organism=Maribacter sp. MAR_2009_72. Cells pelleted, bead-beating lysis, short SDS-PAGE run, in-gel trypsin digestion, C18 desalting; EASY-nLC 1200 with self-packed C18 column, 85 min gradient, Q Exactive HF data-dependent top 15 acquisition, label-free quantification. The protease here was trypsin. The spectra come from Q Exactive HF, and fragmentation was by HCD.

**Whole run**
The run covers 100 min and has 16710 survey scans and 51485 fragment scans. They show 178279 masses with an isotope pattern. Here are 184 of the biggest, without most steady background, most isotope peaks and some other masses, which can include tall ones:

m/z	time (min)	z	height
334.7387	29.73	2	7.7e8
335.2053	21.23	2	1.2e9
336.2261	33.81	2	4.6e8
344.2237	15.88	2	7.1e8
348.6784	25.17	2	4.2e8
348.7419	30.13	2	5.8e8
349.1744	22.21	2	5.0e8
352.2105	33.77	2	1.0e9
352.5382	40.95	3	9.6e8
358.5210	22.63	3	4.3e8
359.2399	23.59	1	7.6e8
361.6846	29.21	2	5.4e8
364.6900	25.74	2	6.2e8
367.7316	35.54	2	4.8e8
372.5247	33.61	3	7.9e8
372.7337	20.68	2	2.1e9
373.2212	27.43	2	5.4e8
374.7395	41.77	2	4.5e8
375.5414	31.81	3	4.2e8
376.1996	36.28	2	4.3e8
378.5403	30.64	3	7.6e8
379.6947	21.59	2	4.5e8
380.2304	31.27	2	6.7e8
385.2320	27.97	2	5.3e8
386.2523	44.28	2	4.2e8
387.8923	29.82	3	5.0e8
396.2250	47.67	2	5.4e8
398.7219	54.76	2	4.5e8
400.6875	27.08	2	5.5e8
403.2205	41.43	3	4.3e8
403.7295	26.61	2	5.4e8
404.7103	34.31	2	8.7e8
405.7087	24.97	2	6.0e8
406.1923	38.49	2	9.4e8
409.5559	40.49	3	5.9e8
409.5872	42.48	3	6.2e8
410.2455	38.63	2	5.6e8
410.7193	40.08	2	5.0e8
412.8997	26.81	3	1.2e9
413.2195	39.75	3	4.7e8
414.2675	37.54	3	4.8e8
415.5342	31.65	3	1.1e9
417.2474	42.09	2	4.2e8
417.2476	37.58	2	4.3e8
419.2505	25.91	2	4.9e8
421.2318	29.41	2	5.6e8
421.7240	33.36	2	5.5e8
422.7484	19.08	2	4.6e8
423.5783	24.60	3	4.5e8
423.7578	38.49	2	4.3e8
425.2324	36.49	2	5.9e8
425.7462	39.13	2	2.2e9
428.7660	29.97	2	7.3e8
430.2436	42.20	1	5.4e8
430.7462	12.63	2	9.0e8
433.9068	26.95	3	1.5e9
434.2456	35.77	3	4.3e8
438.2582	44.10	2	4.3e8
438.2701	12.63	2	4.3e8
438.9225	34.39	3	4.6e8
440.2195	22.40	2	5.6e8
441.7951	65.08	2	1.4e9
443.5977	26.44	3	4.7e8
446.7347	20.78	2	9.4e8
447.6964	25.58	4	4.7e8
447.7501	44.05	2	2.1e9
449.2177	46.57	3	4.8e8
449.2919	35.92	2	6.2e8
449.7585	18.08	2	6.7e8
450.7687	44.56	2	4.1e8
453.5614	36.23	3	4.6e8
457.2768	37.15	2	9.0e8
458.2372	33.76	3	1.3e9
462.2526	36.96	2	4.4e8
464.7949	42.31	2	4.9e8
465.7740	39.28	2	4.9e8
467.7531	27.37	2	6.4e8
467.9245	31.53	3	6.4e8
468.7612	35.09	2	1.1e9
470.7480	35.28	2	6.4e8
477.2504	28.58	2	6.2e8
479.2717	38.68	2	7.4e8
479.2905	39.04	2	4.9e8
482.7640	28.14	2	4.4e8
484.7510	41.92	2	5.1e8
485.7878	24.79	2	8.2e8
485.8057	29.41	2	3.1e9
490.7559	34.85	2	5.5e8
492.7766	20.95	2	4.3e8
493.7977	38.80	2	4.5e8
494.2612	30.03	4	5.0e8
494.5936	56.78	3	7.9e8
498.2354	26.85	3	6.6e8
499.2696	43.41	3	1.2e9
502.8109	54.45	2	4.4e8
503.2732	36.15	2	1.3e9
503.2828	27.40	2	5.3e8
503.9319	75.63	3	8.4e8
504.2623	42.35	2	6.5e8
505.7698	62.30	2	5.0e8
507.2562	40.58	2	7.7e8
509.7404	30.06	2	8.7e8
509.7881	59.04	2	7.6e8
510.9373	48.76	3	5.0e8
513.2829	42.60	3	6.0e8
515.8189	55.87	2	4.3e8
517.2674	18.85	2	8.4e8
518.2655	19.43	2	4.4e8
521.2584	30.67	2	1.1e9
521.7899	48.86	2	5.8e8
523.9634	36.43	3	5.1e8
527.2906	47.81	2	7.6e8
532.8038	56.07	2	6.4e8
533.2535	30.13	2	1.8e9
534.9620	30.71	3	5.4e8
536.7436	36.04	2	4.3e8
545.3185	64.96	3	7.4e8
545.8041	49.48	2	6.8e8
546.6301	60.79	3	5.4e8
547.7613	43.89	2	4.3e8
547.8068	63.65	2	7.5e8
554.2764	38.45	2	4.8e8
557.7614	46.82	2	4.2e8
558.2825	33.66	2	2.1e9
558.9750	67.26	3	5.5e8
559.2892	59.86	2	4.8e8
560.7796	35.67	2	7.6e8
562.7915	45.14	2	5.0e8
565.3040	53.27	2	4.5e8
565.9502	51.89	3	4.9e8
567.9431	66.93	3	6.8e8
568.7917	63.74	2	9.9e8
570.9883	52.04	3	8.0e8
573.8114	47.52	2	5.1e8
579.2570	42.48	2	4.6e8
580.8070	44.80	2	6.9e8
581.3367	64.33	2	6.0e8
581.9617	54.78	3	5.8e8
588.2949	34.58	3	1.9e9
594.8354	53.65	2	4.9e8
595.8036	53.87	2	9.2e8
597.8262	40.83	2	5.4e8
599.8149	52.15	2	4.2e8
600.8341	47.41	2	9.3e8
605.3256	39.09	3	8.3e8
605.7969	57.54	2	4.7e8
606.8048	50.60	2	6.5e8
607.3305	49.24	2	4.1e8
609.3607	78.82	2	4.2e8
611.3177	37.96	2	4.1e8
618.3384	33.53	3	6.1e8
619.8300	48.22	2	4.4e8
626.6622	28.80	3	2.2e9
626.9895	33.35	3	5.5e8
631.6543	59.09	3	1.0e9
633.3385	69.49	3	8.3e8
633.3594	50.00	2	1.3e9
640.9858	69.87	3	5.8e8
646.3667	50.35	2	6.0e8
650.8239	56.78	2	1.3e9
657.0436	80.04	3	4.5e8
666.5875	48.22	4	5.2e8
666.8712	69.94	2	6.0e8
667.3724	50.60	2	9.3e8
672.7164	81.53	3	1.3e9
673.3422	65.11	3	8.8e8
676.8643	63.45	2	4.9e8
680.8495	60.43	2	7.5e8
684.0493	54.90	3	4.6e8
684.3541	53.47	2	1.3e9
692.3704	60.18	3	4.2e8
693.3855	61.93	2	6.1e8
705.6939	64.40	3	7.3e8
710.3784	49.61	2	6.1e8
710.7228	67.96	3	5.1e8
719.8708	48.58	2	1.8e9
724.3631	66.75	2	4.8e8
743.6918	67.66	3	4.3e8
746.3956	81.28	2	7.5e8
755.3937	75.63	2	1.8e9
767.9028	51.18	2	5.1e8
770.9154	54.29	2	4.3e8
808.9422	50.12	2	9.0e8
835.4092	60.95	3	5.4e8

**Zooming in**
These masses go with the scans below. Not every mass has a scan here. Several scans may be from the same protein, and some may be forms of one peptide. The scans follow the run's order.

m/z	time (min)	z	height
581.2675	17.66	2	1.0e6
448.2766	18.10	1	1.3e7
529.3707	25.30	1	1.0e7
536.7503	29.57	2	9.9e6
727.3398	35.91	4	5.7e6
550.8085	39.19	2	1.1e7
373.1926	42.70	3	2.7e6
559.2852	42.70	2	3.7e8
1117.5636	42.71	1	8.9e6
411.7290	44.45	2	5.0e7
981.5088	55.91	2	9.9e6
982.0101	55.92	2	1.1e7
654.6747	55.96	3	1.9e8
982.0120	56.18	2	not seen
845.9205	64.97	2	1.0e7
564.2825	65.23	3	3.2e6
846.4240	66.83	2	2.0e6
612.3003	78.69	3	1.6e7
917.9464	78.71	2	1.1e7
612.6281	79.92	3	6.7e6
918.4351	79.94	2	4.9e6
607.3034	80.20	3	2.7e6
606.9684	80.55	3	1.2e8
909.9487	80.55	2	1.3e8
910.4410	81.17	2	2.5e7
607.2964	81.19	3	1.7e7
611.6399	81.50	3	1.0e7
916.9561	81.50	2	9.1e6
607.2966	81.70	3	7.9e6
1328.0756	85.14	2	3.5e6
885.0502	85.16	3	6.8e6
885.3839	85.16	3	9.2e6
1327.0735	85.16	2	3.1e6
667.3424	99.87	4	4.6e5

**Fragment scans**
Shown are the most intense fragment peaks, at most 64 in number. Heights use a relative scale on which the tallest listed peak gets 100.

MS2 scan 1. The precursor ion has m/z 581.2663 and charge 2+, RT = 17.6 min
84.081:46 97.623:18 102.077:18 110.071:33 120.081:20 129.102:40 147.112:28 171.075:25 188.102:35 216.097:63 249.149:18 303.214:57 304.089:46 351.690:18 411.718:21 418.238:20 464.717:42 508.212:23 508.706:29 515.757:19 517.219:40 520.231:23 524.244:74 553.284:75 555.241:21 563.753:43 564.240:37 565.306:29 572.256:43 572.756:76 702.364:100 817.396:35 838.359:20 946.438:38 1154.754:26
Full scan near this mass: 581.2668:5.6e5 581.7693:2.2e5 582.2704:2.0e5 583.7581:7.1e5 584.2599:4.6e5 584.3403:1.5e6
Candidate sequences:
- NTEDHFDRK: 99%
Explained peaks: {"y1": 147.112, "y2": 303.214, "y3": 418.238, "y4": 565.306, "y5": 702.364, "y5++": 351.690, "y6": 817.396, "y7": 946.438, "y8++": 524.244, "b2": 216.097, "b8++": 508.212, "y1-H2O": 129.102, "y7-H2O++": 464.717, "a2": 188.102, "parent-H2O++": 572.256, "parent-NH3++": 572.756, "K-NH3 immonium": 84.081, "H immonium": 110.071, "F immonium": 120.081}

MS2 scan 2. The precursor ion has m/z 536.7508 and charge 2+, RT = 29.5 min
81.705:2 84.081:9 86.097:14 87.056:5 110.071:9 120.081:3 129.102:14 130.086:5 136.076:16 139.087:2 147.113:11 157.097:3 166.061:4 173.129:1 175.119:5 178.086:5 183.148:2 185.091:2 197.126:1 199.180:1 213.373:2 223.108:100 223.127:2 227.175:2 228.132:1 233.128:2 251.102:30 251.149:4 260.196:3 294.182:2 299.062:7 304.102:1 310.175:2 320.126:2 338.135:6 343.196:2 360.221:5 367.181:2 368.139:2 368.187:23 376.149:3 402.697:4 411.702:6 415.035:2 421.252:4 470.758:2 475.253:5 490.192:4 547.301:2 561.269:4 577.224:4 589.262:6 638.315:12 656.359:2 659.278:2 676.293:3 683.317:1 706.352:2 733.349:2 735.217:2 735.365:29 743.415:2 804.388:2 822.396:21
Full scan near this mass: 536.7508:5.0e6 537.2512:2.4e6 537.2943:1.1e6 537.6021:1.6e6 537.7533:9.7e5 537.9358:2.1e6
Candidate sequences:
- SYSPYDNVK: 99%
Explained peaks: {"y1": 147.113, "y3": 360.221, "y4": 475.253, "y5": 638.315, "y6": 735.365, "y6++": 368.187, "y7": 822.396, "y7++": 411.702, "b2": 251.102, "b3": 338.135, "y1-H2O": 129.102, "y1-NH3": 130.086, "y3-NH3": 343.196, "y7-H2O": 804.388, "y7-H2O++": 402.697, "b3-H2O": 320.126, "a2": 223.108, "SP-CO internal": 157.097, "SP internal": 185.091, "PYD internal": 376.149, "PYDN internal": 490.192, "PYDNV internal": 589.262, "K-NH3 immonium": 84.081, "N immonium": 87.056, "Y immonium": 136.076}

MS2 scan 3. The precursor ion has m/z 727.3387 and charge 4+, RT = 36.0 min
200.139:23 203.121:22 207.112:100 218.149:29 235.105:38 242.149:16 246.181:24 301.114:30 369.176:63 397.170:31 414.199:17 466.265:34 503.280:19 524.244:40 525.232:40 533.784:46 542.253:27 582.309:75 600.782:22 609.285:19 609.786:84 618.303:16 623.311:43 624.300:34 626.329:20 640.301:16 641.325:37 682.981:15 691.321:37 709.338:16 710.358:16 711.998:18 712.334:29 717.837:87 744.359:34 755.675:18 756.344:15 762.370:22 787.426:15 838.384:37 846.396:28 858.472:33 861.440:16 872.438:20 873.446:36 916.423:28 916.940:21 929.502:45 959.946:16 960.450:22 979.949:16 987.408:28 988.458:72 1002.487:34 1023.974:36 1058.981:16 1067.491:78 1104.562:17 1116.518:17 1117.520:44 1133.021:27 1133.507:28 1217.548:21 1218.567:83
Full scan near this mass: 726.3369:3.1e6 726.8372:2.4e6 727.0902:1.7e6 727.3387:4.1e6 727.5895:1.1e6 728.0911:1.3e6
Candidate sequences:
- QGDIQVMSAGSGVSHSEFNKNNDQEVK selected as M+1: 99%
Explained peaks: {"y2": 246.181, "y4": 503.280, "y5": 618.303, "y7": 846.396, "y14++": 838.384, "y16++": 916.423, "y17++": 959.946, "y17+++": 640.301, "y18++": 988.458, "y19++": 1023.974, "y19+++": 682.981, "y20++": 1067.491, "y20+++": 711.998, "y21++": 1133.021, "y21+++": 755.675, "b3": 301.114, "b4": 414.199, "b5": 542.253, "b6": 641.325, "y10-NH3": 1218.567, "y10-NH3++": 609.786, "y12-NH3++": 717.837, "y18-NH3++": 979.949, "y20-NH3++": 1058.981, "b4-NH3": 397.170, "b5-H2O": 524.244, "b5-NH3": 525.232, "b6-H2O": 623.311, "b6-NH3": 624.300, "IQ internal": 242.149, "y20+++ 13C": 712.334, "y17++ 13C": 960.450}

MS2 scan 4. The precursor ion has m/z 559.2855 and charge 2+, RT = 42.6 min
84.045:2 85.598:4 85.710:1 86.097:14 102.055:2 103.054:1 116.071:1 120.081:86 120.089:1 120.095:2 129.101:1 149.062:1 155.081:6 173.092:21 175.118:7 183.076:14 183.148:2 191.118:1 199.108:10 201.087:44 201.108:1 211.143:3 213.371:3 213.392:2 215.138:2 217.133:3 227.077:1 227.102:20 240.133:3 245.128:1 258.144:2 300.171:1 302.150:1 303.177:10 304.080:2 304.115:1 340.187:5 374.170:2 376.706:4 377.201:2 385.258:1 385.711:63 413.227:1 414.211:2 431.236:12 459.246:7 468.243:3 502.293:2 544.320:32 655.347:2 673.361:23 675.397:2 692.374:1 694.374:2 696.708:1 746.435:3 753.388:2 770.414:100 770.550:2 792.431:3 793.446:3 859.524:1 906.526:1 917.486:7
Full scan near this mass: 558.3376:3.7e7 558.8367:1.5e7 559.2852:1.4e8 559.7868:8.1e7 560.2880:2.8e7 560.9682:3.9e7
Candidate sequences:
- EAFPELQGAR: 99%
Explained peaks: {"y1": 175.118, "y3": 303.177, "y4": 431.236, "y5": 544.320, "y6": 673.361, "y7": 770.414, "y7++": 385.711, "y8": 917.486, "y8++": 459.246, "b2": 201.087, "y4-H2O": 413.227, "y4-NH3": 414.211, "y6-H2O": 655.347, "y7-NH3": 753.388, "y7-H2O++": 376.706, "y7-NH3++": 377.201, "b2-H2O": 183.076, "a1": 102.055, "a2": 173.092, "PE-CO internal": 199.108, "FP-CO internal": 217.133, "PE internal": 227.102, "FP internal": 245.128, "PEL internal": 340.187, "FPE internal": 374.170, "PELQ internal": 468.243, "E-H2O immonium": 84.045, "L/I immonium": 86.097, "F immonium": 120.081}

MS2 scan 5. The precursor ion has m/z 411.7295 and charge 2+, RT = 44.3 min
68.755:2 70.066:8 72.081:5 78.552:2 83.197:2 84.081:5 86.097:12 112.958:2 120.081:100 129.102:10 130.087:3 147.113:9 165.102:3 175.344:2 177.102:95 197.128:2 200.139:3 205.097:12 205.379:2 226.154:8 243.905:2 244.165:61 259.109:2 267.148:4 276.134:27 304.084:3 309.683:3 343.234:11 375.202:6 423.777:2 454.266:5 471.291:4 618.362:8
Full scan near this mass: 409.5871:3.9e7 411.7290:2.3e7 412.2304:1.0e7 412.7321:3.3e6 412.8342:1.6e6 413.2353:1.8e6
Candidate sequences:
- GFFQVPK: 99%
Explained peaks: {"y1": 147.113, "y2": 244.165, "y3": 343.234, "y4": 471.291, "y5": 618.362, "y5++": 309.683, "b2": 205.097, "y1-H2O": 129.102, "y1-NH3": 130.087, "y2-H2O": 226.154, "y4-NH3": 454.266, "a2": 177.102, "VP internal": 197.128, "FQ internal": 276.134, "FQV internal": 375.202, "P immonium": 70.066, "V immonium": 72.081, "K-NH3 immonium": 84.081, "F immonium": 120.081}

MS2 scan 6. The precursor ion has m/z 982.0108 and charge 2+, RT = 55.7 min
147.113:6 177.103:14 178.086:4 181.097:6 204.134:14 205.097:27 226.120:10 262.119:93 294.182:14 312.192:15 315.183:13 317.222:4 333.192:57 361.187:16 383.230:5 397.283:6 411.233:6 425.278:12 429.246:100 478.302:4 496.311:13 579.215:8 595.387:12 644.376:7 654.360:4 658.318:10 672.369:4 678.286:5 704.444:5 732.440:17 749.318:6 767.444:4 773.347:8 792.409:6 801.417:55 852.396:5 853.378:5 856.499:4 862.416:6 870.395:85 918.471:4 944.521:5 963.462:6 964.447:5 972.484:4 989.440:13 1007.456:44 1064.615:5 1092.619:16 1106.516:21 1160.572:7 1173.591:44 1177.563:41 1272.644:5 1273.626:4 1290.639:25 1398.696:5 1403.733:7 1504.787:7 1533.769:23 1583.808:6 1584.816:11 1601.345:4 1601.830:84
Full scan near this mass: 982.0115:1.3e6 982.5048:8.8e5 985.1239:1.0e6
Candidate sequences:
- GFGVPTLIAVHPN[Deamidated]NDPQGK selected as M+1: 85%
- GFGVPTLIAVHPNN[Deamidated]DPQGK selected as M+1: 5%
Explained peaks under the best match: {"y1": 147.113, "y2": 204.134, "y4": 429.246, "y6": 658.318, "y7": 773.347, "y8": 870.395, "y9": 1007.456, "y10": 1106.516, "y11": 1177.563, "y12": 1290.639, "y13": 1403.733, "y14": 1504.787, "y15": 1601.830, "y15++": 801.417, "b2": 205.097, "b3": 262.119, "b4": 361.187, "b7": 672.369, "b9": 856.499, "b11": 1092.619, "b15": 1533.769, "y4-H2O": 411.233, "y8-NH3": 853.378, "y9-H2O": 989.440, "y12-H2O": 1272.644, "y12-NH3": 1273.626, "y15-H2O": 1583.808, "y15-NH3": 1584.816, "y15-H2O++": 792.409, "b7-H2O": 654.360, "b8-H2O": 767.444, "a2": 177.103, "a4": 333.192, "a7": 644.376, "PQ internal": 226.120, "PTL-H2O internal": 294.182, "PTL internal": 312.192, "LIAV internal": 397.283, "PTLI internal": 425.278, "PTLIA internal": 496.311}

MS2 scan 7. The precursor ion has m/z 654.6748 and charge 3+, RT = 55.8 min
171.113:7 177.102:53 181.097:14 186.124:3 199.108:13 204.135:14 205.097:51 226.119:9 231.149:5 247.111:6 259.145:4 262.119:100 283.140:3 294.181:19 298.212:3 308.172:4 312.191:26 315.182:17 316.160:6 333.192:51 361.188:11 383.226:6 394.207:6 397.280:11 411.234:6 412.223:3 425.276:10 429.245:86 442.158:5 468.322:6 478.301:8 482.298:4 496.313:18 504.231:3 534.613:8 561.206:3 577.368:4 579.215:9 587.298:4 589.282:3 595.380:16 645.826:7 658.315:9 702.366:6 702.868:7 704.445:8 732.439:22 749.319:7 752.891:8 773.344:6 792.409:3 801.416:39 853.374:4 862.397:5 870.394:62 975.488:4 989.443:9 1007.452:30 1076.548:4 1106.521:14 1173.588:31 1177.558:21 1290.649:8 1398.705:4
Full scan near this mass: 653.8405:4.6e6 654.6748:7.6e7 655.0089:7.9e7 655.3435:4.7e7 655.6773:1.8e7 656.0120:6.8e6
Candidate sequences:
- GFGVPTLIAVHPN[Deamidated]NDPQGK: 90%
- GFGVPTLIAVHPNN[Deamidated]DPQGK: 10%
The site of the modification is ambiguous.
Explained peaks under the best match: {"y2": 204.135, "y4": 429.245, "y6": 658.315, "y7": 773.344, "y8": 870.394, "y9": 1007.452, "y9++": 504.231, "y10": 1106.521, "y11": 1177.558, "y11++": 589.282, "y12": 1290.649, "y12++": 645.826, "y13++": 702.366, "y14++": 752.891, "y15++": 801.416, "b2": 205.097, "b3": 262.119, "b4": 361.188, "y2-H2O": 186.124, "y4-H2O": 411.234, "y4-NH3": 412.223, "y8-NH3": 853.374, "y9-H2O": 989.443, "y15-H2O++": 792.409, "a2": 177.102, "a4": 333.192, "AV internal": 171.113, "PT-H2O internal": 181.097, "PT internal": 199.108, "PQ internal": 226.119, "PQG internal": 283.140, "PTL-H2O internal": 294.181, "LIA internal": 298.212, "AVH internal": 308.172, "PTL internal": 312.191, "LIAV internal": 397.280, "PTLI internal": 425.276, "PN[Deamidated]ND internal": 442.158, "PTLIA internal": 496.313, "PTLIAV internal": 595.380, "y13++ 13C": 702.868}

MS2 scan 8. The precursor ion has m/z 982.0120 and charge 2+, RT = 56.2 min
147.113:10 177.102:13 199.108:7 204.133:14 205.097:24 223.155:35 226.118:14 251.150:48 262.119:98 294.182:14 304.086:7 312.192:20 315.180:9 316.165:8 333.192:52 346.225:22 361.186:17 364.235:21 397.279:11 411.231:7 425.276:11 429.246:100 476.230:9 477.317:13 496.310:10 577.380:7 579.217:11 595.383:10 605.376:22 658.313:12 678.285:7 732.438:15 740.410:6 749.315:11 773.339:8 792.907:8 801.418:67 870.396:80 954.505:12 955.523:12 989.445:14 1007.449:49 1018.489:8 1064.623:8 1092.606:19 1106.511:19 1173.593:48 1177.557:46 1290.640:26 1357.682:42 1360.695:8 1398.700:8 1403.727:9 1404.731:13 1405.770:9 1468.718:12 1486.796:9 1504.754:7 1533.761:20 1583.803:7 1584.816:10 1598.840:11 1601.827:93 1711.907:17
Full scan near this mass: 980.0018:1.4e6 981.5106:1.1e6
Candidate sequences:
- GFGVPTLIAVHPN[Deamidated]NDPQGK selected as M+1: 45%
Explained peaks: {"y1": 147.113, "y2": 204.133, "y4": 429.246, "y6": 658.313, "y7": 773.339, "y8": 870.396, "y9": 1007.449, "y10": 1106.511, "y11": 1177.557, "y12": 1290.640, "y13": 1403.727, "y14": 1504.754, "y15": 1601.827, "y15++": 801.418, "b2": 205.097, "b3": 262.119, "b4": 361.186, "b11": 1092.606, "b15": 1533.761, "y4-H2O": 411.231, "y9-H2O": 989.445, "y15-H2O": 1583.803, "y15-NH3": 1584.816, "y15-NH3++": 792.907, "a2": 177.102, "a4": 333.192, "a11": 1064.623, "PT internal": 199.108, "PQ internal": 226.118, "PTL-H2O internal": 294.182, "PTL internal": 312.192, "LIAV internal": 397.279, "PTLI internal": 425.276, "PTLIA internal": 496.310, "PTLIAV internal": 595.383, "y13 13C": 1404.731}

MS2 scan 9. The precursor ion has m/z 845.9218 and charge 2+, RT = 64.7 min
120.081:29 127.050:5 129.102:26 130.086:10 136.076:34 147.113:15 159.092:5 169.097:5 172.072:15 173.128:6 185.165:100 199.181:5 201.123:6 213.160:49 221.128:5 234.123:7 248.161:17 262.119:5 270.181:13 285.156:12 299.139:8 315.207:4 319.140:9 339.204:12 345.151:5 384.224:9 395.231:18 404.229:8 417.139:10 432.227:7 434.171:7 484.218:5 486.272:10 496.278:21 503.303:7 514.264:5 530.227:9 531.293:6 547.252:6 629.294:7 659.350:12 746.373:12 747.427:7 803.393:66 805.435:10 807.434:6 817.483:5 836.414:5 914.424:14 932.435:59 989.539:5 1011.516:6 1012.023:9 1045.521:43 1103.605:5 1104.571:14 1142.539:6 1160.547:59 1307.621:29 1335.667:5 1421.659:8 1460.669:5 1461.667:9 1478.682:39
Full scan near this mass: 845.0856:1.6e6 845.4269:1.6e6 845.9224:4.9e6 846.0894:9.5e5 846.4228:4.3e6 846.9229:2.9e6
Candidate sequences:
- VLGNFDLEGSYTFTK: 99%
Explained peaks: {"y1": 147.113, "y2": 248.161, "y3": 395.231, "y4": 496.278, "y6": 746.373, "y7": 803.393, "y8": 932.435, "y9": 1045.521, "y10": 1160.547, "y11": 1307.621, "y12": 1421.659, "y13": 1478.682, "b2": 213.160, "b3": 270.181, "b4": 384.224, "b5": 531.293, "y1-H2O": 129.102, "y1-NH3": 130.086, "y8-H2O": 914.424, "y10-H2O": 1142.539, "y13-H2O": 1460.669, "y13-NH3": 1461.667, "b5-NH3": 514.264, "b6-NH3": 629.294, "a2": 185.165, "GN internal": 172.072, "NF-CO internal": 234.123, "NF internal": 262.119, "LGN internal": 285.156, "GNF internal": 319.140, "LGNF internal": 432.227, "F immonium": 120.081, "Y immonium": 136.076}

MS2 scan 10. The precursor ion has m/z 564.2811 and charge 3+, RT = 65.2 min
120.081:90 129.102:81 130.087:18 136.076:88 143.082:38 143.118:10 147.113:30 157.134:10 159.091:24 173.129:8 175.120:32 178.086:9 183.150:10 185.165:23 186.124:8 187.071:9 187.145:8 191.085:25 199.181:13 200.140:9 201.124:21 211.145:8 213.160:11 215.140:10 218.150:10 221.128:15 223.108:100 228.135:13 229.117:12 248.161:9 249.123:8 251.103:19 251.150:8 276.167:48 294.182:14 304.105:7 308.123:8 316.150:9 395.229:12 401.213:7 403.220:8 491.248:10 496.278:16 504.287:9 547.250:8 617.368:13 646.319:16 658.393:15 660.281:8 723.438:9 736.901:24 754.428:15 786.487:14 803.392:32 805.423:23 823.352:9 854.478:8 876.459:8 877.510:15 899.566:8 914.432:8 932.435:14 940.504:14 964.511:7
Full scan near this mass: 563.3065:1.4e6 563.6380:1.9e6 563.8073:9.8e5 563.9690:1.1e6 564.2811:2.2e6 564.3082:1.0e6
The same neutral mass as scan 9, in a different charge state and at about the same time. The peaks in common include that scan's b2, y1, y2, y3, y4, y7 and y8.
Candidate sequences:
- VLGNFDLEGSYTFTK: 99%
Explained peaks: {"y1": 147.113, "y2": 248.161, "y3": 395.229, "y4": 496.278, "y7": 803.392, "y8": 932.435, "b2": 213.160, "b6": 646.319, "y1-H2O": 129.102, "y1-NH3": 130.087, "y8-H2O": 914.432, "a2": 185.165, "GSY internal": 308.123, "F immonium": 120.081, "Y immonium": 136.076}

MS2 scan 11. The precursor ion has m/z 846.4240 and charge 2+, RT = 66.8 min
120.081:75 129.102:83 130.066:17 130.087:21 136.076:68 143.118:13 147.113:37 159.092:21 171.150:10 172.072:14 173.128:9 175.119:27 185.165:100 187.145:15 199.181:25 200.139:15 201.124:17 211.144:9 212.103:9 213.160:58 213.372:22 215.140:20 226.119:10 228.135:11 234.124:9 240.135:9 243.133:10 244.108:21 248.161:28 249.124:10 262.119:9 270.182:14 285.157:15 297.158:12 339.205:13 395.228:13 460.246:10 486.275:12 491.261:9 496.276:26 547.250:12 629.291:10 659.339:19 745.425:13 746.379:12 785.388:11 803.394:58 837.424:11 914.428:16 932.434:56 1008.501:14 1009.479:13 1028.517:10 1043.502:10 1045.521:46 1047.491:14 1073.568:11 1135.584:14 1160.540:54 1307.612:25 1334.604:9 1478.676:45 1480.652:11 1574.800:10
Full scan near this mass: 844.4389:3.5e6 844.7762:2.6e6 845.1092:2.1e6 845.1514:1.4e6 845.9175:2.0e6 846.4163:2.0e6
Candidate sequences:
- VLGNFDLEGSYTFTK selected as M+1: 99%
Explained peaks: {"y1": 147.113, "y2": 248.161, "y3": 395.228, "y4": 496.276, "y5": 659.339, "y6": 746.379, "y7": 803.394, "y8": 932.434, "y9": 1045.521, "y10": 1160.540, "y11": 1307.612, "y13": 1478.676, "b2": 213.160, "b3": 270.182, "y1-H2O": 129.102, "y1-NH3": 130.087, "y7-H2O": 785.388, "y8-H2O": 914.428, "b6-NH3": 629.291, "a2": 185.165, "GN internal": 172.072, "LE-CO internal": 215.140, "NF-CO internal": 234.124, "LE internal": 243.133, "TF internal": 249.124, "NF internal": 262.119, "LGN internal": 285.157, "F immonium": 120.081, "Y immonium": 136.076}

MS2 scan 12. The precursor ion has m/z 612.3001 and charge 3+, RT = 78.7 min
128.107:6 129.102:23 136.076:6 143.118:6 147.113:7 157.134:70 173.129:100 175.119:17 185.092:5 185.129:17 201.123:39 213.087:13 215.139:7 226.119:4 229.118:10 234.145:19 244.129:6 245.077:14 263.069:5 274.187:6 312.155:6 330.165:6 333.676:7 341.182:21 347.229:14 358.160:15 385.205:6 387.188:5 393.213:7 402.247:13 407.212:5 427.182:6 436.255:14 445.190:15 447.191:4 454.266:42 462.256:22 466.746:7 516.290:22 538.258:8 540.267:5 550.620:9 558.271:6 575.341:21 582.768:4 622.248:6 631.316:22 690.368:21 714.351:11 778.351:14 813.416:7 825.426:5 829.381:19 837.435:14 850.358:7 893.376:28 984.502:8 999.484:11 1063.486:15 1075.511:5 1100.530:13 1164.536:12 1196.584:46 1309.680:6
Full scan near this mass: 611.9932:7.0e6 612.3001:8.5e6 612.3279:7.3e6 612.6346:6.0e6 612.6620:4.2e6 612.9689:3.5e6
Candidate sequences:
- SIEDILTGLDM[Oxidation]DNGAVR: 99%
Explained peaks: {"y1": 175.119, "y2": 274.187, "y4": 402.247, "y5": 516.290, "y6": 631.316, "y7": 778.351, "y8": 893.376, "y8++": 447.191, "y10": 1063.486, "y11": 1164.536, "y11++": 582.768, "b2": 201.123, "b3": 330.165, "b4": 445.190, "b5": 558.271, "y7-CH4SO": 714.351, "y8-CH4SO": 829.381, "y10-CH4SO": 999.484, "y11-CH4SO": 1100.530, "b3-H2O": 312.155, "b4-H2O": 427.182, "b5-H2O": 540.267, "a2": 173.129, "IED internal": 358.160, "TGLD internal": 387.188}
Probably co-isolated: ALPDKLPDFFDIDISK (3+, m/z 611.99): y1 147.113, b2 185.129, y2 234.145, y3 347.229, y4 462.256, y5 575.341, y6 690.368, y7 837.435, y8 984.502, y10 1196.584

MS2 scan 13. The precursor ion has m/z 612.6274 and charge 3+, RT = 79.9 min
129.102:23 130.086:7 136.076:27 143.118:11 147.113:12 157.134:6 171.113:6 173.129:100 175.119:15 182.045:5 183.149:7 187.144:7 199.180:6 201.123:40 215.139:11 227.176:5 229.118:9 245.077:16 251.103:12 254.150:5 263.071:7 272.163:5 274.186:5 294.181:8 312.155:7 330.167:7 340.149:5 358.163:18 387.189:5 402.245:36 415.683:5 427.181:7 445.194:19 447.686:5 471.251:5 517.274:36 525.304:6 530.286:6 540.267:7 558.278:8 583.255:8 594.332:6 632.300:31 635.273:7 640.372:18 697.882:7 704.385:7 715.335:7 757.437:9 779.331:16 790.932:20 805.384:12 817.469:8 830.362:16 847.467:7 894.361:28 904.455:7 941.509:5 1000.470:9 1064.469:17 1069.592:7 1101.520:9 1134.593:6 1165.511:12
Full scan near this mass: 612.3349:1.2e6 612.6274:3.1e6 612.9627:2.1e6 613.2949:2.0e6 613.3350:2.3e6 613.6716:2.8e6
Against scan 12, the neutral mass is about 0.98 Da heavier. Recurring here: that scan's b2, b3, b4, b5, y1, y2 and y4. Shifted by that mass, divided by the ion's charge: that scan's y5 to 517.274, y6 to 632.300, y7 to 779.331, y8 to 894.361, y8++ to 447.686.
Candidate sequences:
- SIEDILTGLDM[Oxidation]DN[Deamidated]GAVR: 99%
Explained peaks: {"y1": 175.119, "y2": 274.186, "y4": 402.245, "y5": 517.274, "y6": 632.300, "y7": 779.331, "y8": 894.361, "y8++": 447.686, "y10": 1064.469, "y11": 1165.511, "y11++": 583.255, "b2": 201.123, "b3": 330.167, "b4": 445.194, "b5": 558.278, "y7-CH4SO": 715.335, "y8-CH4SO": 830.362, "y8-CH4SO++": 415.683, "y10-CH4SO": 1000.470, "y11-CH4SO": 1101.520, "b3-H2O": 312.155, "b4-H2O": 427.181, "b5-H2O": 540.267, "a2": 173.129, "a5": 530.286, "GL-CO internal": 143.118, "GL internal": 171.113, "LT-CO internal": 187.144, "IL-CO internal": 199.180, "LT internal": 215.139, "IL internal": 227.176, "DI internal": 229.118, "ED internal": 245.077, "LTG-H2O internal": 254.150, "DM[Oxidation] internal": 263.071, "LTG internal": 272.163, "IED-H2O internal": 340.149, "IED internal": 358.163, "TGLD internal": 387.189}

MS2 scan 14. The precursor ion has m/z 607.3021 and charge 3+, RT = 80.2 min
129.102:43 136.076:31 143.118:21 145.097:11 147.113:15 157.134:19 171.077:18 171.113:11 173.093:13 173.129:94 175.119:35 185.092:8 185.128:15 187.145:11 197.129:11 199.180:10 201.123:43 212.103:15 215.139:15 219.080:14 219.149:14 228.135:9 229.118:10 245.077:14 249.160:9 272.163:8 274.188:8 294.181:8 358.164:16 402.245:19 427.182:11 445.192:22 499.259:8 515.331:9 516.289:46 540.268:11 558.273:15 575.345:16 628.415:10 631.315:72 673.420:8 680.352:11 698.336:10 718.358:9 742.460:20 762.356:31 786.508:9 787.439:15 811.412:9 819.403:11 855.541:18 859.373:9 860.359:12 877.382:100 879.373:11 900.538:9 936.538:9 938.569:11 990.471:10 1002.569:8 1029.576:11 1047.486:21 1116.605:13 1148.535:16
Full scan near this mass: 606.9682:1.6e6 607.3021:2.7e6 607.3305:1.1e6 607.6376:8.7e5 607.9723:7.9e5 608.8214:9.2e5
Candidate sequences:
- SIEDILTGLDMDNGAVR selected as M+1: 99%
Explained peaks: {"y1": 175.119, "y2": 274.188, "y4": 402.245, "y5": 516.289, "y6": 631.315, "y7": 762.356, "y8": 877.382, "y9": 990.471, "y10": 1047.486, "y11": 1148.535, "b2": 201.123, "b4": 445.192, "b5": 558.273, "y5-NH3": 499.259, "y8-H2O": 859.373, "y8-NH3": 860.359, "b4-H2O": 427.182, "b5-H2O": 540.268, "b8-H2O": 811.412, "a2": 173.129, "GL-CO internal": 143.118, "GL internal": 171.113, "LT-CO internal": 187.145, "LT-H2O internal": 197.129, "LT internal": 215.139, "GAV internal": 228.135, "DI internal": 229.118, "ED internal": 245.077}

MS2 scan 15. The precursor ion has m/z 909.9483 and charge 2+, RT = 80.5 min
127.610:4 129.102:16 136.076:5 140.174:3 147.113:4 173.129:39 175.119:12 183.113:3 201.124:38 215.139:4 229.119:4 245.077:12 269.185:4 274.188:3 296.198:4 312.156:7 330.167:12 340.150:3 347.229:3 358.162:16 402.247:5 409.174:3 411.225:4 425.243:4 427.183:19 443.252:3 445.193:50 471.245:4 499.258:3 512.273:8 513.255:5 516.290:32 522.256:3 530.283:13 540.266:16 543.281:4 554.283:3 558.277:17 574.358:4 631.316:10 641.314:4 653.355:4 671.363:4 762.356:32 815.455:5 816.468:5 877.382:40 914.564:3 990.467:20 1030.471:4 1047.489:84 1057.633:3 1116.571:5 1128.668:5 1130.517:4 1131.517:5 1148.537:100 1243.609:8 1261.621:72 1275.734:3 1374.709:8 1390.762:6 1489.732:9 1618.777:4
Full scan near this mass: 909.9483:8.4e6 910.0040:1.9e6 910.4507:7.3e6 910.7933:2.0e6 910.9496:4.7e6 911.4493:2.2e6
Relative to scan 12, this peptide measures about 16.00 Da lighter. Recurring here: scan 12's b3, b4, b5, y1, y2, y4, y5 and y6. Shifted by that mass: scan 12's y7 to 762.356, y8 to 877.382, y10 to 1047.489, y11 to 1148.537.
Candidate sequences:
- SIEDILTGLDMDNGAVR: 99%
Explained peaks: {"y1": 175.119, "y2": 274.188, "y4": 402.247, "y5": 516.290, "y6": 631.316, "y7": 762.356, "y8": 877.382, "y9": 990.467, "y10": 1047.489, "y11": 1148.537, "y12": 1261.621, "y13": 1374.709, "y14": 1489.732, "y15": 1618.777, "b2": 201.124, "b3": 330.167, "b4": 445.193, "b5": 558.277, "b6": 671.363, "y5-NH3": 499.258, "y10-NH3": 1030.471, "y11-H2O": 1130.517, "y11-NH3": 1131.517, "y12-H2O": 1243.609, "b2-H2O": 183.113, "b3-H2O": 312.156, "b4-H2O": 427.183, "b5-H2O": 540.266, "b6-H2O": 653.355, "a2": 173.129, "a5": 530.283, "LT internal": 215.139, "DI internal": 229.119, "ED internal": 245.077, "IED-H2O internal": 340.150, "IED internal": 358.162, "DILT internal": 443.252, "IEDI internal": 471.245}

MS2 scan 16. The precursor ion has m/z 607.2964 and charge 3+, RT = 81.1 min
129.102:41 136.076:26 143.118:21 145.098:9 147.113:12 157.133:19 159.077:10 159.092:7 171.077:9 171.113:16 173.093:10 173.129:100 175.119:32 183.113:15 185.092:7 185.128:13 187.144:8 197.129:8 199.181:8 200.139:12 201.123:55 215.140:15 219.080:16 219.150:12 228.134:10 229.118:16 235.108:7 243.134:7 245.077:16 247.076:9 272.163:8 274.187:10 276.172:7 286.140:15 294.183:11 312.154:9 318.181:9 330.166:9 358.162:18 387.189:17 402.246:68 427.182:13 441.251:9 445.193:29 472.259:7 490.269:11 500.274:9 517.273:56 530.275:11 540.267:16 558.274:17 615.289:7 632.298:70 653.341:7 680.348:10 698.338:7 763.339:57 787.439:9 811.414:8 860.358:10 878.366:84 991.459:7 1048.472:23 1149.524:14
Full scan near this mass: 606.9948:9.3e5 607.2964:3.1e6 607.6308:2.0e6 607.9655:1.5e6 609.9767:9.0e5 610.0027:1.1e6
Against scan 15, the neutral mass is about 0.99 Da heavier. Shared peaks include that scan's b2, b3, b4, b5, y1, y2 and y4. Shifted by that mass: that scan's y5 to 517.273, y6 to 632.298, y7 to 763.339, y8 to 878.366, y9 to 991.459.
Candidate sequences:
- SIEDILTGLDMDN[Deamidated]GAVR: 99%
Explained peaks: {"y1": 175.119, "y2": 274.187, "y4": 402.246, "y5": 517.273, "y6": 632.298, "y7": 763.339, "y8": 878.366, "y9": 991.459, "y10": 1048.472, "y11": 1149.524, "b2": 201.123, "b3": 330.166, "b4": 445.193, "b5": 558.274, "y8-H2O": 860.358, "b2-H2O": 183.113, "b3-H2O": 312.154, "b4-H2O": 427.182, "b5-H2O": 540.267, "b8-H2O": 811.414, "a2": 173.129, "GL-CO internal": 143.118, "TG internal": 159.077, "GL internal": 171.113, "LT-CO internal": 187.144, "LT-H2O internal": 197.129, "LT internal": 215.140, "DM-CO internal": 219.080, "GAV internal": 228.134, "DI internal": 229.118, "IE internal": 243.134, "ED internal": 245.077, "DM internal": 247.076, "GLD internal": 286.140, "IED internal": 358.162, "TGLD internal": 387.189}

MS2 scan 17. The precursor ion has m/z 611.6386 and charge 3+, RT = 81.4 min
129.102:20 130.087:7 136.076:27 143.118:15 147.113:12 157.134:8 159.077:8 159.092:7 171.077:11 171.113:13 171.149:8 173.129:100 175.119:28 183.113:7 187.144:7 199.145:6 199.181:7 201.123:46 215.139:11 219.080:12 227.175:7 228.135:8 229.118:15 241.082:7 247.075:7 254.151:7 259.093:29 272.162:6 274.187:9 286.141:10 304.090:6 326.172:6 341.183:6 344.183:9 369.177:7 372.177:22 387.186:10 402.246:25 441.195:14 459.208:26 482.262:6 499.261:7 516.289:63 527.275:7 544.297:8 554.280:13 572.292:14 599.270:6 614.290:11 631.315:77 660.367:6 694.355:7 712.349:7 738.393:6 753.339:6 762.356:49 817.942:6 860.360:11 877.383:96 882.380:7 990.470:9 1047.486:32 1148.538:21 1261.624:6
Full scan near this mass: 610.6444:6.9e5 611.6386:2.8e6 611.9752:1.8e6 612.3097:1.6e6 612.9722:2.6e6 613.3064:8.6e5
Compared with scan 15, the neutral mass is about 14.01 Da heavier. The peaks in common include that scan's y5, y6, y7, y8, y9, y10, y11 and y12. Shifted by that mass: that scan's b3 to 344.183, b4 to 459.208, b5 to 572.292.
Candidate sequences:
- SIE[Methyl]DILTGLDMDNGAVR: 90%
Explained peaks: {"y1": 175.119, "y2": 274.187, "y4": 402.246, "y5": 516.289, "y6": 631.315, "y7": 762.356, "y8": 877.383, "y9": 990.470, "y10": 1047.486, "y11": 1148.538, "y12": 1261.624, "b2": 201.123, "b3": 344.183, "b4": 459.208, "b5": 572.292, "y5-NH3": 499.261, "y6-NH3": 614.290, "y8-NH3": 860.360, "b2-H2O": 183.113, "b3-H2O": 326.172, "b4-H2O": 441.195, "b5-H2O": 554.280, "a2": 173.129, "a5": 544.297, "GL-CO internal": 143.118, "TG internal": 159.077, "GL internal": 171.113, "LT-CO internal": 187.144, "IL-CO internal": 199.181, "LT internal": 215.139, "DM-CO internal": 219.080, "IL internal": 227.175, "GAV internal": 228.135, "DI internal": 229.118, "E[Methyl]D-H2O internal": 241.082, "DM internal": 247.075, "LTG-H2O internal": 254.151, "E[Methyl]D internal": 259.093, "LTG internal": 272.162, "GLD internal": 286.141, "IE[Methyl]D internal": 372.177, "TGLD internal": 387.186}

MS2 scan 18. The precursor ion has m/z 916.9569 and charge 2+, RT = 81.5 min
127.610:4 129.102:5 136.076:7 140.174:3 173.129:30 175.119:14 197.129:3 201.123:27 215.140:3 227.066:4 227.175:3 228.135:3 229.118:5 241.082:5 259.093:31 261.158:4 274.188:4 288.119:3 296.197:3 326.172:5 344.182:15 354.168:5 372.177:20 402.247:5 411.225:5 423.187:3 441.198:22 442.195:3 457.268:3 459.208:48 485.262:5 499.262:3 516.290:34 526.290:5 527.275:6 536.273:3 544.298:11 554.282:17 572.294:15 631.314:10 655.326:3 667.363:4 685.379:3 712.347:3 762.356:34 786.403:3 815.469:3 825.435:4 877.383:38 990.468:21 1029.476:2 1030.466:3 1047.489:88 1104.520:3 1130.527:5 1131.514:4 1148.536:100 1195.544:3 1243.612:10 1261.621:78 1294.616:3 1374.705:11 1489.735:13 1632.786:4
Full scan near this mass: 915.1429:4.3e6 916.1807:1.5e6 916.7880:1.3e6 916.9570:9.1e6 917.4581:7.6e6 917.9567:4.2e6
The same neutral mass as scan 17, at another charge and at about the same time. Recurring here: that scan's y5, y6, y7, y8, y9, y10, y11 and y12.
Candidate sequences:
- SIE[Methyl]DILTGLDMDNGAVR: 90%
Explained peaks: {"y1": 175.119, "y2": 274.188, "y4": 402.247, "y5": 516.290, "y6": 631.314, "y7": 762.356, "y8": 877.383, "y9": 990.468, "y10": 1047.489, "y11": 1148.536, "y12": 1261.621, "y13": 1374.705, "y14": 1489.735, "y15": 1632.786, "b2": 201.123, "b3": 344.182, "b4": 459.208, "b5": 572.294, "b6": 685.379, "y5-NH3": 499.262, "y10-H2O": 1029.476, "y10-NH3": 1030.466, "y11-H2O": 1130.527, "y11-NH3": 1131.514, "y12-H2O": 1243.612, "b3-H2O": 326.172, "b4-H2O": 441.198, "b5-H2O": 554.282, "b6-H2O": 667.363, "b8-H2O": 825.435, "a2": 173.129, "a5": 544.298, "LT-H2O internal": 197.129, "LT internal": 215.140, "IL internal": 227.175, "GAV internal": 228.135, "DI internal": 229.118, "E[Methyl]D-H2O internal": 241.082, "E[Methyl]D internal": 259.093, "IE[Methyl]D-H2O internal": 354.168, "IE[Methyl]D internal": 372.177, "IE[Methyl]DI internal": 485.262}

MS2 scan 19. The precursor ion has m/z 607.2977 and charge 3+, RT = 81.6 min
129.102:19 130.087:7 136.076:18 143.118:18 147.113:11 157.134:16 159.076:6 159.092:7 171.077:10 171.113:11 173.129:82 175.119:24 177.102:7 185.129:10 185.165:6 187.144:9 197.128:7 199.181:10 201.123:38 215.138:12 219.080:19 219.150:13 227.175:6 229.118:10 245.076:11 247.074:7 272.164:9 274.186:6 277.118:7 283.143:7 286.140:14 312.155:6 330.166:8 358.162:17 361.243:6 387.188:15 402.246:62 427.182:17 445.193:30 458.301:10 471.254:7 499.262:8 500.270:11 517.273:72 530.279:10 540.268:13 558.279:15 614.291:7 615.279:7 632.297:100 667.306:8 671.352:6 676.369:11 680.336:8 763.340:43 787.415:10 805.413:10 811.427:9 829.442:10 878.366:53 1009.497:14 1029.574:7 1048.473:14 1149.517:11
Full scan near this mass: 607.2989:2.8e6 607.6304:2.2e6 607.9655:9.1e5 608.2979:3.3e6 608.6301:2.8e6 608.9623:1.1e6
Same precursor as scan 16. Shared peaks include that scan's y2, y4, y5, y6, y7, y8, y10 and y11.
Candidate sequences:
- SIEDILTGLDMDN[Deamidated]GAVR: 99%
Explained peaks: {"y1": 175.119, "y2": 274.186, "y4": 402.246, "y5": 517.273, "y6": 632.297, "y7": 763.340, "y8": 878.366, "y10": 1048.473, "y11": 1149.517, "b2": 201.123, "b3": 330.166, "b4": 445.193, "b5": 558.279, "y6-H2O": 614.291, "y6-NH3": 615.279, "b3-H2O": 312.155, "b4-H2O": 427.182, "b5-H2O": 540.268, "b8-H2O": 811.427, "a2": 173.129, "a5": 530.279, "GL-CO internal": 143.118, "TG internal": 159.076, "GL internal": 171.113, "LT-CO internal": 187.144, "LT-H2O internal": 197.128, "IL-CO internal": 199.181, "LT internal": 215.138, "DM-CO internal": 219.080, "IL internal": 227.175, "DI internal": 229.118, "ED internal": 245.076, "DM internal": 247.074, "GLD internal": 286.140, "IED internal": 358.162, "TGLD internal": 387.188}

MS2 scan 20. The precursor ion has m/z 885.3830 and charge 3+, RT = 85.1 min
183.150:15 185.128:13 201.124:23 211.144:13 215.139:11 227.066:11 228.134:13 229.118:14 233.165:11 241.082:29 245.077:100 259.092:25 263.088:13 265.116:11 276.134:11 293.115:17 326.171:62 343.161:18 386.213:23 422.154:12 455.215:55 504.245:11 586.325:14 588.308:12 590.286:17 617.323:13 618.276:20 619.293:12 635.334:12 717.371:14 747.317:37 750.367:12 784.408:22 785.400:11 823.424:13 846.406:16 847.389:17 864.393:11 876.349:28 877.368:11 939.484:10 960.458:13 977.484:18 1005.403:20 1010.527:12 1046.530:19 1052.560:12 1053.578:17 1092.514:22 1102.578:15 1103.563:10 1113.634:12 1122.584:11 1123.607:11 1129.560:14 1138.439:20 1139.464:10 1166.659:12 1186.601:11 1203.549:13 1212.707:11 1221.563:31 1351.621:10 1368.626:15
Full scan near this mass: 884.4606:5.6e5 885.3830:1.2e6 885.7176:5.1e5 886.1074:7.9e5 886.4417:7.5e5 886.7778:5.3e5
Candidate sequences:
- TGSLYLDNLDEFFPLDEYEEED selected as M+1: 90%
Explained peaks: {"y2": 263.088, "y9": 1138.439, "b6": 635.334, "b7": 750.367, "b8": 864.393, "b9": 977.484, "b10": 1092.514, "b11": 1221.563, "b12": 1368.626, "y2-H2O": 245.077, "b5-H2O": 504.245, "b6-H2O": 617.323, "b8-H2O": 846.406, "b8-NH3": 847.389, "b9-NH3": 960.458, "b11-H2O": 1203.549, "b12-NH3": 1351.621, "PLD internal": 326.171, "LDN internal": 343.161, "EYE internal": 422.154, "PLDE internal": 455.215, "PLDEY internal": 618.276, "PLDEYE internal": 747.317}

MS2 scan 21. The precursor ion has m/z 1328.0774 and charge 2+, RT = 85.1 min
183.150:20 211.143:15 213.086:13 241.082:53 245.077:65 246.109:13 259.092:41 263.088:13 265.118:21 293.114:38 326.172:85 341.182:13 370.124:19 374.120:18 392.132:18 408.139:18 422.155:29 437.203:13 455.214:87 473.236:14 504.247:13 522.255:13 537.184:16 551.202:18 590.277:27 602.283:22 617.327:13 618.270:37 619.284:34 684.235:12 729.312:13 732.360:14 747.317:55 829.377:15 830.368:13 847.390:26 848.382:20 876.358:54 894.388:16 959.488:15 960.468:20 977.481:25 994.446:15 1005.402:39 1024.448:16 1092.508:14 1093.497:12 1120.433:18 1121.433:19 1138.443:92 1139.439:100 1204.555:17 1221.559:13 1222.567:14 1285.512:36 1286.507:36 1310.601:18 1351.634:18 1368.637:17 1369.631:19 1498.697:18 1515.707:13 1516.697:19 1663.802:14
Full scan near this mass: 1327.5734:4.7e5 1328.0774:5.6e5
Candidate sequences:
- TGSLYLDNLDEFFPLDEYEEED selected as M+2: 90%
Explained peaks: {"y2": 263.088, "y3": 392.132, "y5": 684.235, "y9": 1138.443, "y10": 1285.512, "b3": 246.109, "b5": 522.255, "b9": 977.481, "b10": 1092.508, "b11": 1221.559, "b12": 1368.637, "b13": 1515.707, "y2-H2O": 245.077, "y3-H2O": 374.120, "y9-H2O": 1120.433, "b4-H2O": 341.182, "b5-H2O": 504.247, "b6-H2O": 617.327, "b7-H2O": 732.360, "b8-NH3": 847.390, "b9-H2O": 959.488, "b9-NH3": 960.468, "b11-NH3": 1204.555, "b13-NH3": 1498.697, "PLD internal": 326.172, "DEY internal": 408.139, "EYE internal": 422.155, "PLDE internal": 455.214, "DEYE internal": 537.184, "EYEE internal": 551.202, "PLDEYE internal": 747.317, "y9-H2O 13C": 1121.433, "y9 13C": 1139.439, "b11 13C": 1222.567, "y10 13C": 1286.507, "b12 13C": 1369.631}

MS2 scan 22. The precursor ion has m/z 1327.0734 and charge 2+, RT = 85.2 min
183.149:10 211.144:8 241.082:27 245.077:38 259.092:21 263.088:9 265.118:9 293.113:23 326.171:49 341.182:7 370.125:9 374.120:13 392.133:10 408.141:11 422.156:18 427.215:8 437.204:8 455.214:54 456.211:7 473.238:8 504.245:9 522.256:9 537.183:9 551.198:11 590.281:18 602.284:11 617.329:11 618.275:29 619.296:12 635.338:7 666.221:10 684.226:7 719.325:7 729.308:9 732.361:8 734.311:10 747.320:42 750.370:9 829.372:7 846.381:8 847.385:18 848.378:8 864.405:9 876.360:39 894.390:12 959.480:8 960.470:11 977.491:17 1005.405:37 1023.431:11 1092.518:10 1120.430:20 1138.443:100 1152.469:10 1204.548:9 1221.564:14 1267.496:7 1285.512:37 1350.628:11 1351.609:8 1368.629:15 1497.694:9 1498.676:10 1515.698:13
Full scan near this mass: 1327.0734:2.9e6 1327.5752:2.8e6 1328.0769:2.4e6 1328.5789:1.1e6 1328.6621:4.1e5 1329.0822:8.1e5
Candidate sequences:
- TGSLYLDNLDEFFPLDEYEEED: 99%
Explained peaks: {"y2": 263.088, "y3": 392.133, "y9": 1138.443, "y10": 1285.512, "b5": 522.256, "b6": 635.338, "b7": 750.370, "b8": 864.405, "b9": 977.491, "b10": 1092.518, "b11": 1221.564, "b12": 1368.629, "b13": 1515.698, "y2-H2O": 245.077, "y3-H2O": 374.120, "y5-H2O": 666.221, "y9-H2O": 1120.430, "y10-H2O": 1267.496, "b4-H2O": 341.182, "b5-H2O": 504.245, "b6-H2O": 617.329, "b7-H2O": 732.361, "b8-NH3": 847.385, "b9-H2O": 959.480, "b9-NH3": 960.470, "b11-NH3": 1204.548, "b12-H2O": 1350.628, "b12-NH3": 1351.609, "b13-H2O": 1497.694, "b13-NH3": 1498.676, "PL-CO internal": 183.149, "PL internal": 211.144, "EE-H2O internal": 241.082, "EE internal": 259.092, "EY-CO internal": 265.118, "EY internal": 293.113, "PLD internal": 326.171, "DEY internal": 408.141, "EYE internal": 422.156, "PLDE internal": 455.214, "FPLD internal": 473.238, "DEYE internal": 537.183, "EYEE internal": 551.198, "PLDEY internal": 618.275, "PLDEYE internal": 747.320}

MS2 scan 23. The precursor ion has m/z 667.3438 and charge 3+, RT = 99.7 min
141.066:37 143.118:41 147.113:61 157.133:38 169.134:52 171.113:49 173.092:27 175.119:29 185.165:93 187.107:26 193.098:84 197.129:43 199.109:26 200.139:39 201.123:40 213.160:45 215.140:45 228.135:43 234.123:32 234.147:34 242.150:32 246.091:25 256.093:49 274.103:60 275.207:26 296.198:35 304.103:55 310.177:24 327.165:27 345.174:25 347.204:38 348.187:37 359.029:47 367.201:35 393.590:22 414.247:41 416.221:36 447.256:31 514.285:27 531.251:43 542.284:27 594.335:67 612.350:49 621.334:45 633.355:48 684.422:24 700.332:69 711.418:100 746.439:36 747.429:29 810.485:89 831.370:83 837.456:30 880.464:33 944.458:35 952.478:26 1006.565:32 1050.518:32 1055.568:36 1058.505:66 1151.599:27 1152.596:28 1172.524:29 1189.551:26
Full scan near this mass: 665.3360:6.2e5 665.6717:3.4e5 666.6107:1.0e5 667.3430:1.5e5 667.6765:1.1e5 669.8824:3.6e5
Candidate sequences:
- RTGVPTVVMNLMFDAGYK selected as M+1: 99%
Explained peaks: {"y1": 147.113, "y2": 310.177, "y3": 367.201, "y6": 700.332, "y7": 831.370, "y8": 944.458, "y9": 1058.505, "y10": 1189.551, "b4": 414.247, "b6": 612.350, "b7": 711.418, "b8": 810.485, "b10": 1055.568, "y10-NH3": 1172.524, "b6-H2O": 594.335, "b7-H2O++": 347.204}

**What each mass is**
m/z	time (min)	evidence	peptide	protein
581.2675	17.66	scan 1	NTEDHFDRK	-
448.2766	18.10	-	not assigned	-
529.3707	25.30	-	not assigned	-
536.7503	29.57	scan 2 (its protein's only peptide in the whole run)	SYSPYDNVK	Proline-specific endopeptidase (A0A223V0G9) (rests on one peptide)
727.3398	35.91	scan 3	QGDIQVMSAGSGVSHSEFNKNNDQEVK selected as M+1	-
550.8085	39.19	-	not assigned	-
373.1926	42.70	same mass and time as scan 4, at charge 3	EAFPELQGAR	-
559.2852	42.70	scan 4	EAFPELQGAR	-
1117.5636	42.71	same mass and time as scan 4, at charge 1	EAFPELQGAR	-
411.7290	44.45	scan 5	GFFQVPK	-
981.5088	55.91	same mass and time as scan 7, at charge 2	GFGVPTLIAVHPN[Deamidated]NDPQGK (site uncertain)	-
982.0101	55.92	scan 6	GFGVPTLIAVHPN[Deamidated]NDPQGK selected as M+1	-
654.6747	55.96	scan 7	GFGVPTLIAVHPN[Deamidated]NDPQGK (site uncertain)	-
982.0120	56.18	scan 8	GFGVPTLIAVHPN[Deamidated]NDPQGK selected as M+1 (only a guess)	-
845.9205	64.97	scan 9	VLGNFDLEGSYTFTK	-
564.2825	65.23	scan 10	VLGNFDLEGSYTFTK	-
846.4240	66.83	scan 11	VLGNFDLEGSYTFTK selected as M+1	-
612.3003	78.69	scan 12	SIEDILTGLDM[Oxidation]DNGAVR	-
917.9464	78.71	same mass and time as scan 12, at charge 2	SIEDILTGLDM[Oxidation]DNGAVR	-
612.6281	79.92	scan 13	SIEDILTGLDM[Oxidation]DN[Deamidated]GAVR	-
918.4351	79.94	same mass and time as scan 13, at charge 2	SIEDILTGLDM[Oxidation]DN[Deamidated]GAVR	-
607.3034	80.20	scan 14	SIEDILTGLDMDNGAVR selected as M+1	-
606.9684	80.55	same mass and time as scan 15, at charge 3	SIEDILTGLDMDNGAVR	-
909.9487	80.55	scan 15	SIEDILTGLDMDNGAVR	-
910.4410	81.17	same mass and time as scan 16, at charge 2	SIEDILTGLDMDN[Deamidated]GAVR	-
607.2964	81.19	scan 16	SIEDILTGLDMDN[Deamidated]GAVR	-
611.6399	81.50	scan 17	SIE[Methyl]DILTGLDMDNGAVR	-
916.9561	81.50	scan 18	SIE[Methyl]DILTGLDMDNGAVR	-
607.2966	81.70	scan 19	SIEDILTGLDMDN[Deamidated]GAVR	-
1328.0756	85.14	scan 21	TGSLYLDNLDEFFPLDEYEEED selected as M+2	-
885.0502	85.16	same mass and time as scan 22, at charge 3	TGSLYLDNLDEFFPLDEYEEED	-
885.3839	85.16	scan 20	TGSLYLDNLDEFFPLDEYEEED selected as M+1	-
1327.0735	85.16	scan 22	TGSLYLDNLDEFFPLDEYEEED	-
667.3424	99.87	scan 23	RTGVPTVVMNLMFDAGYK selected as M+1	-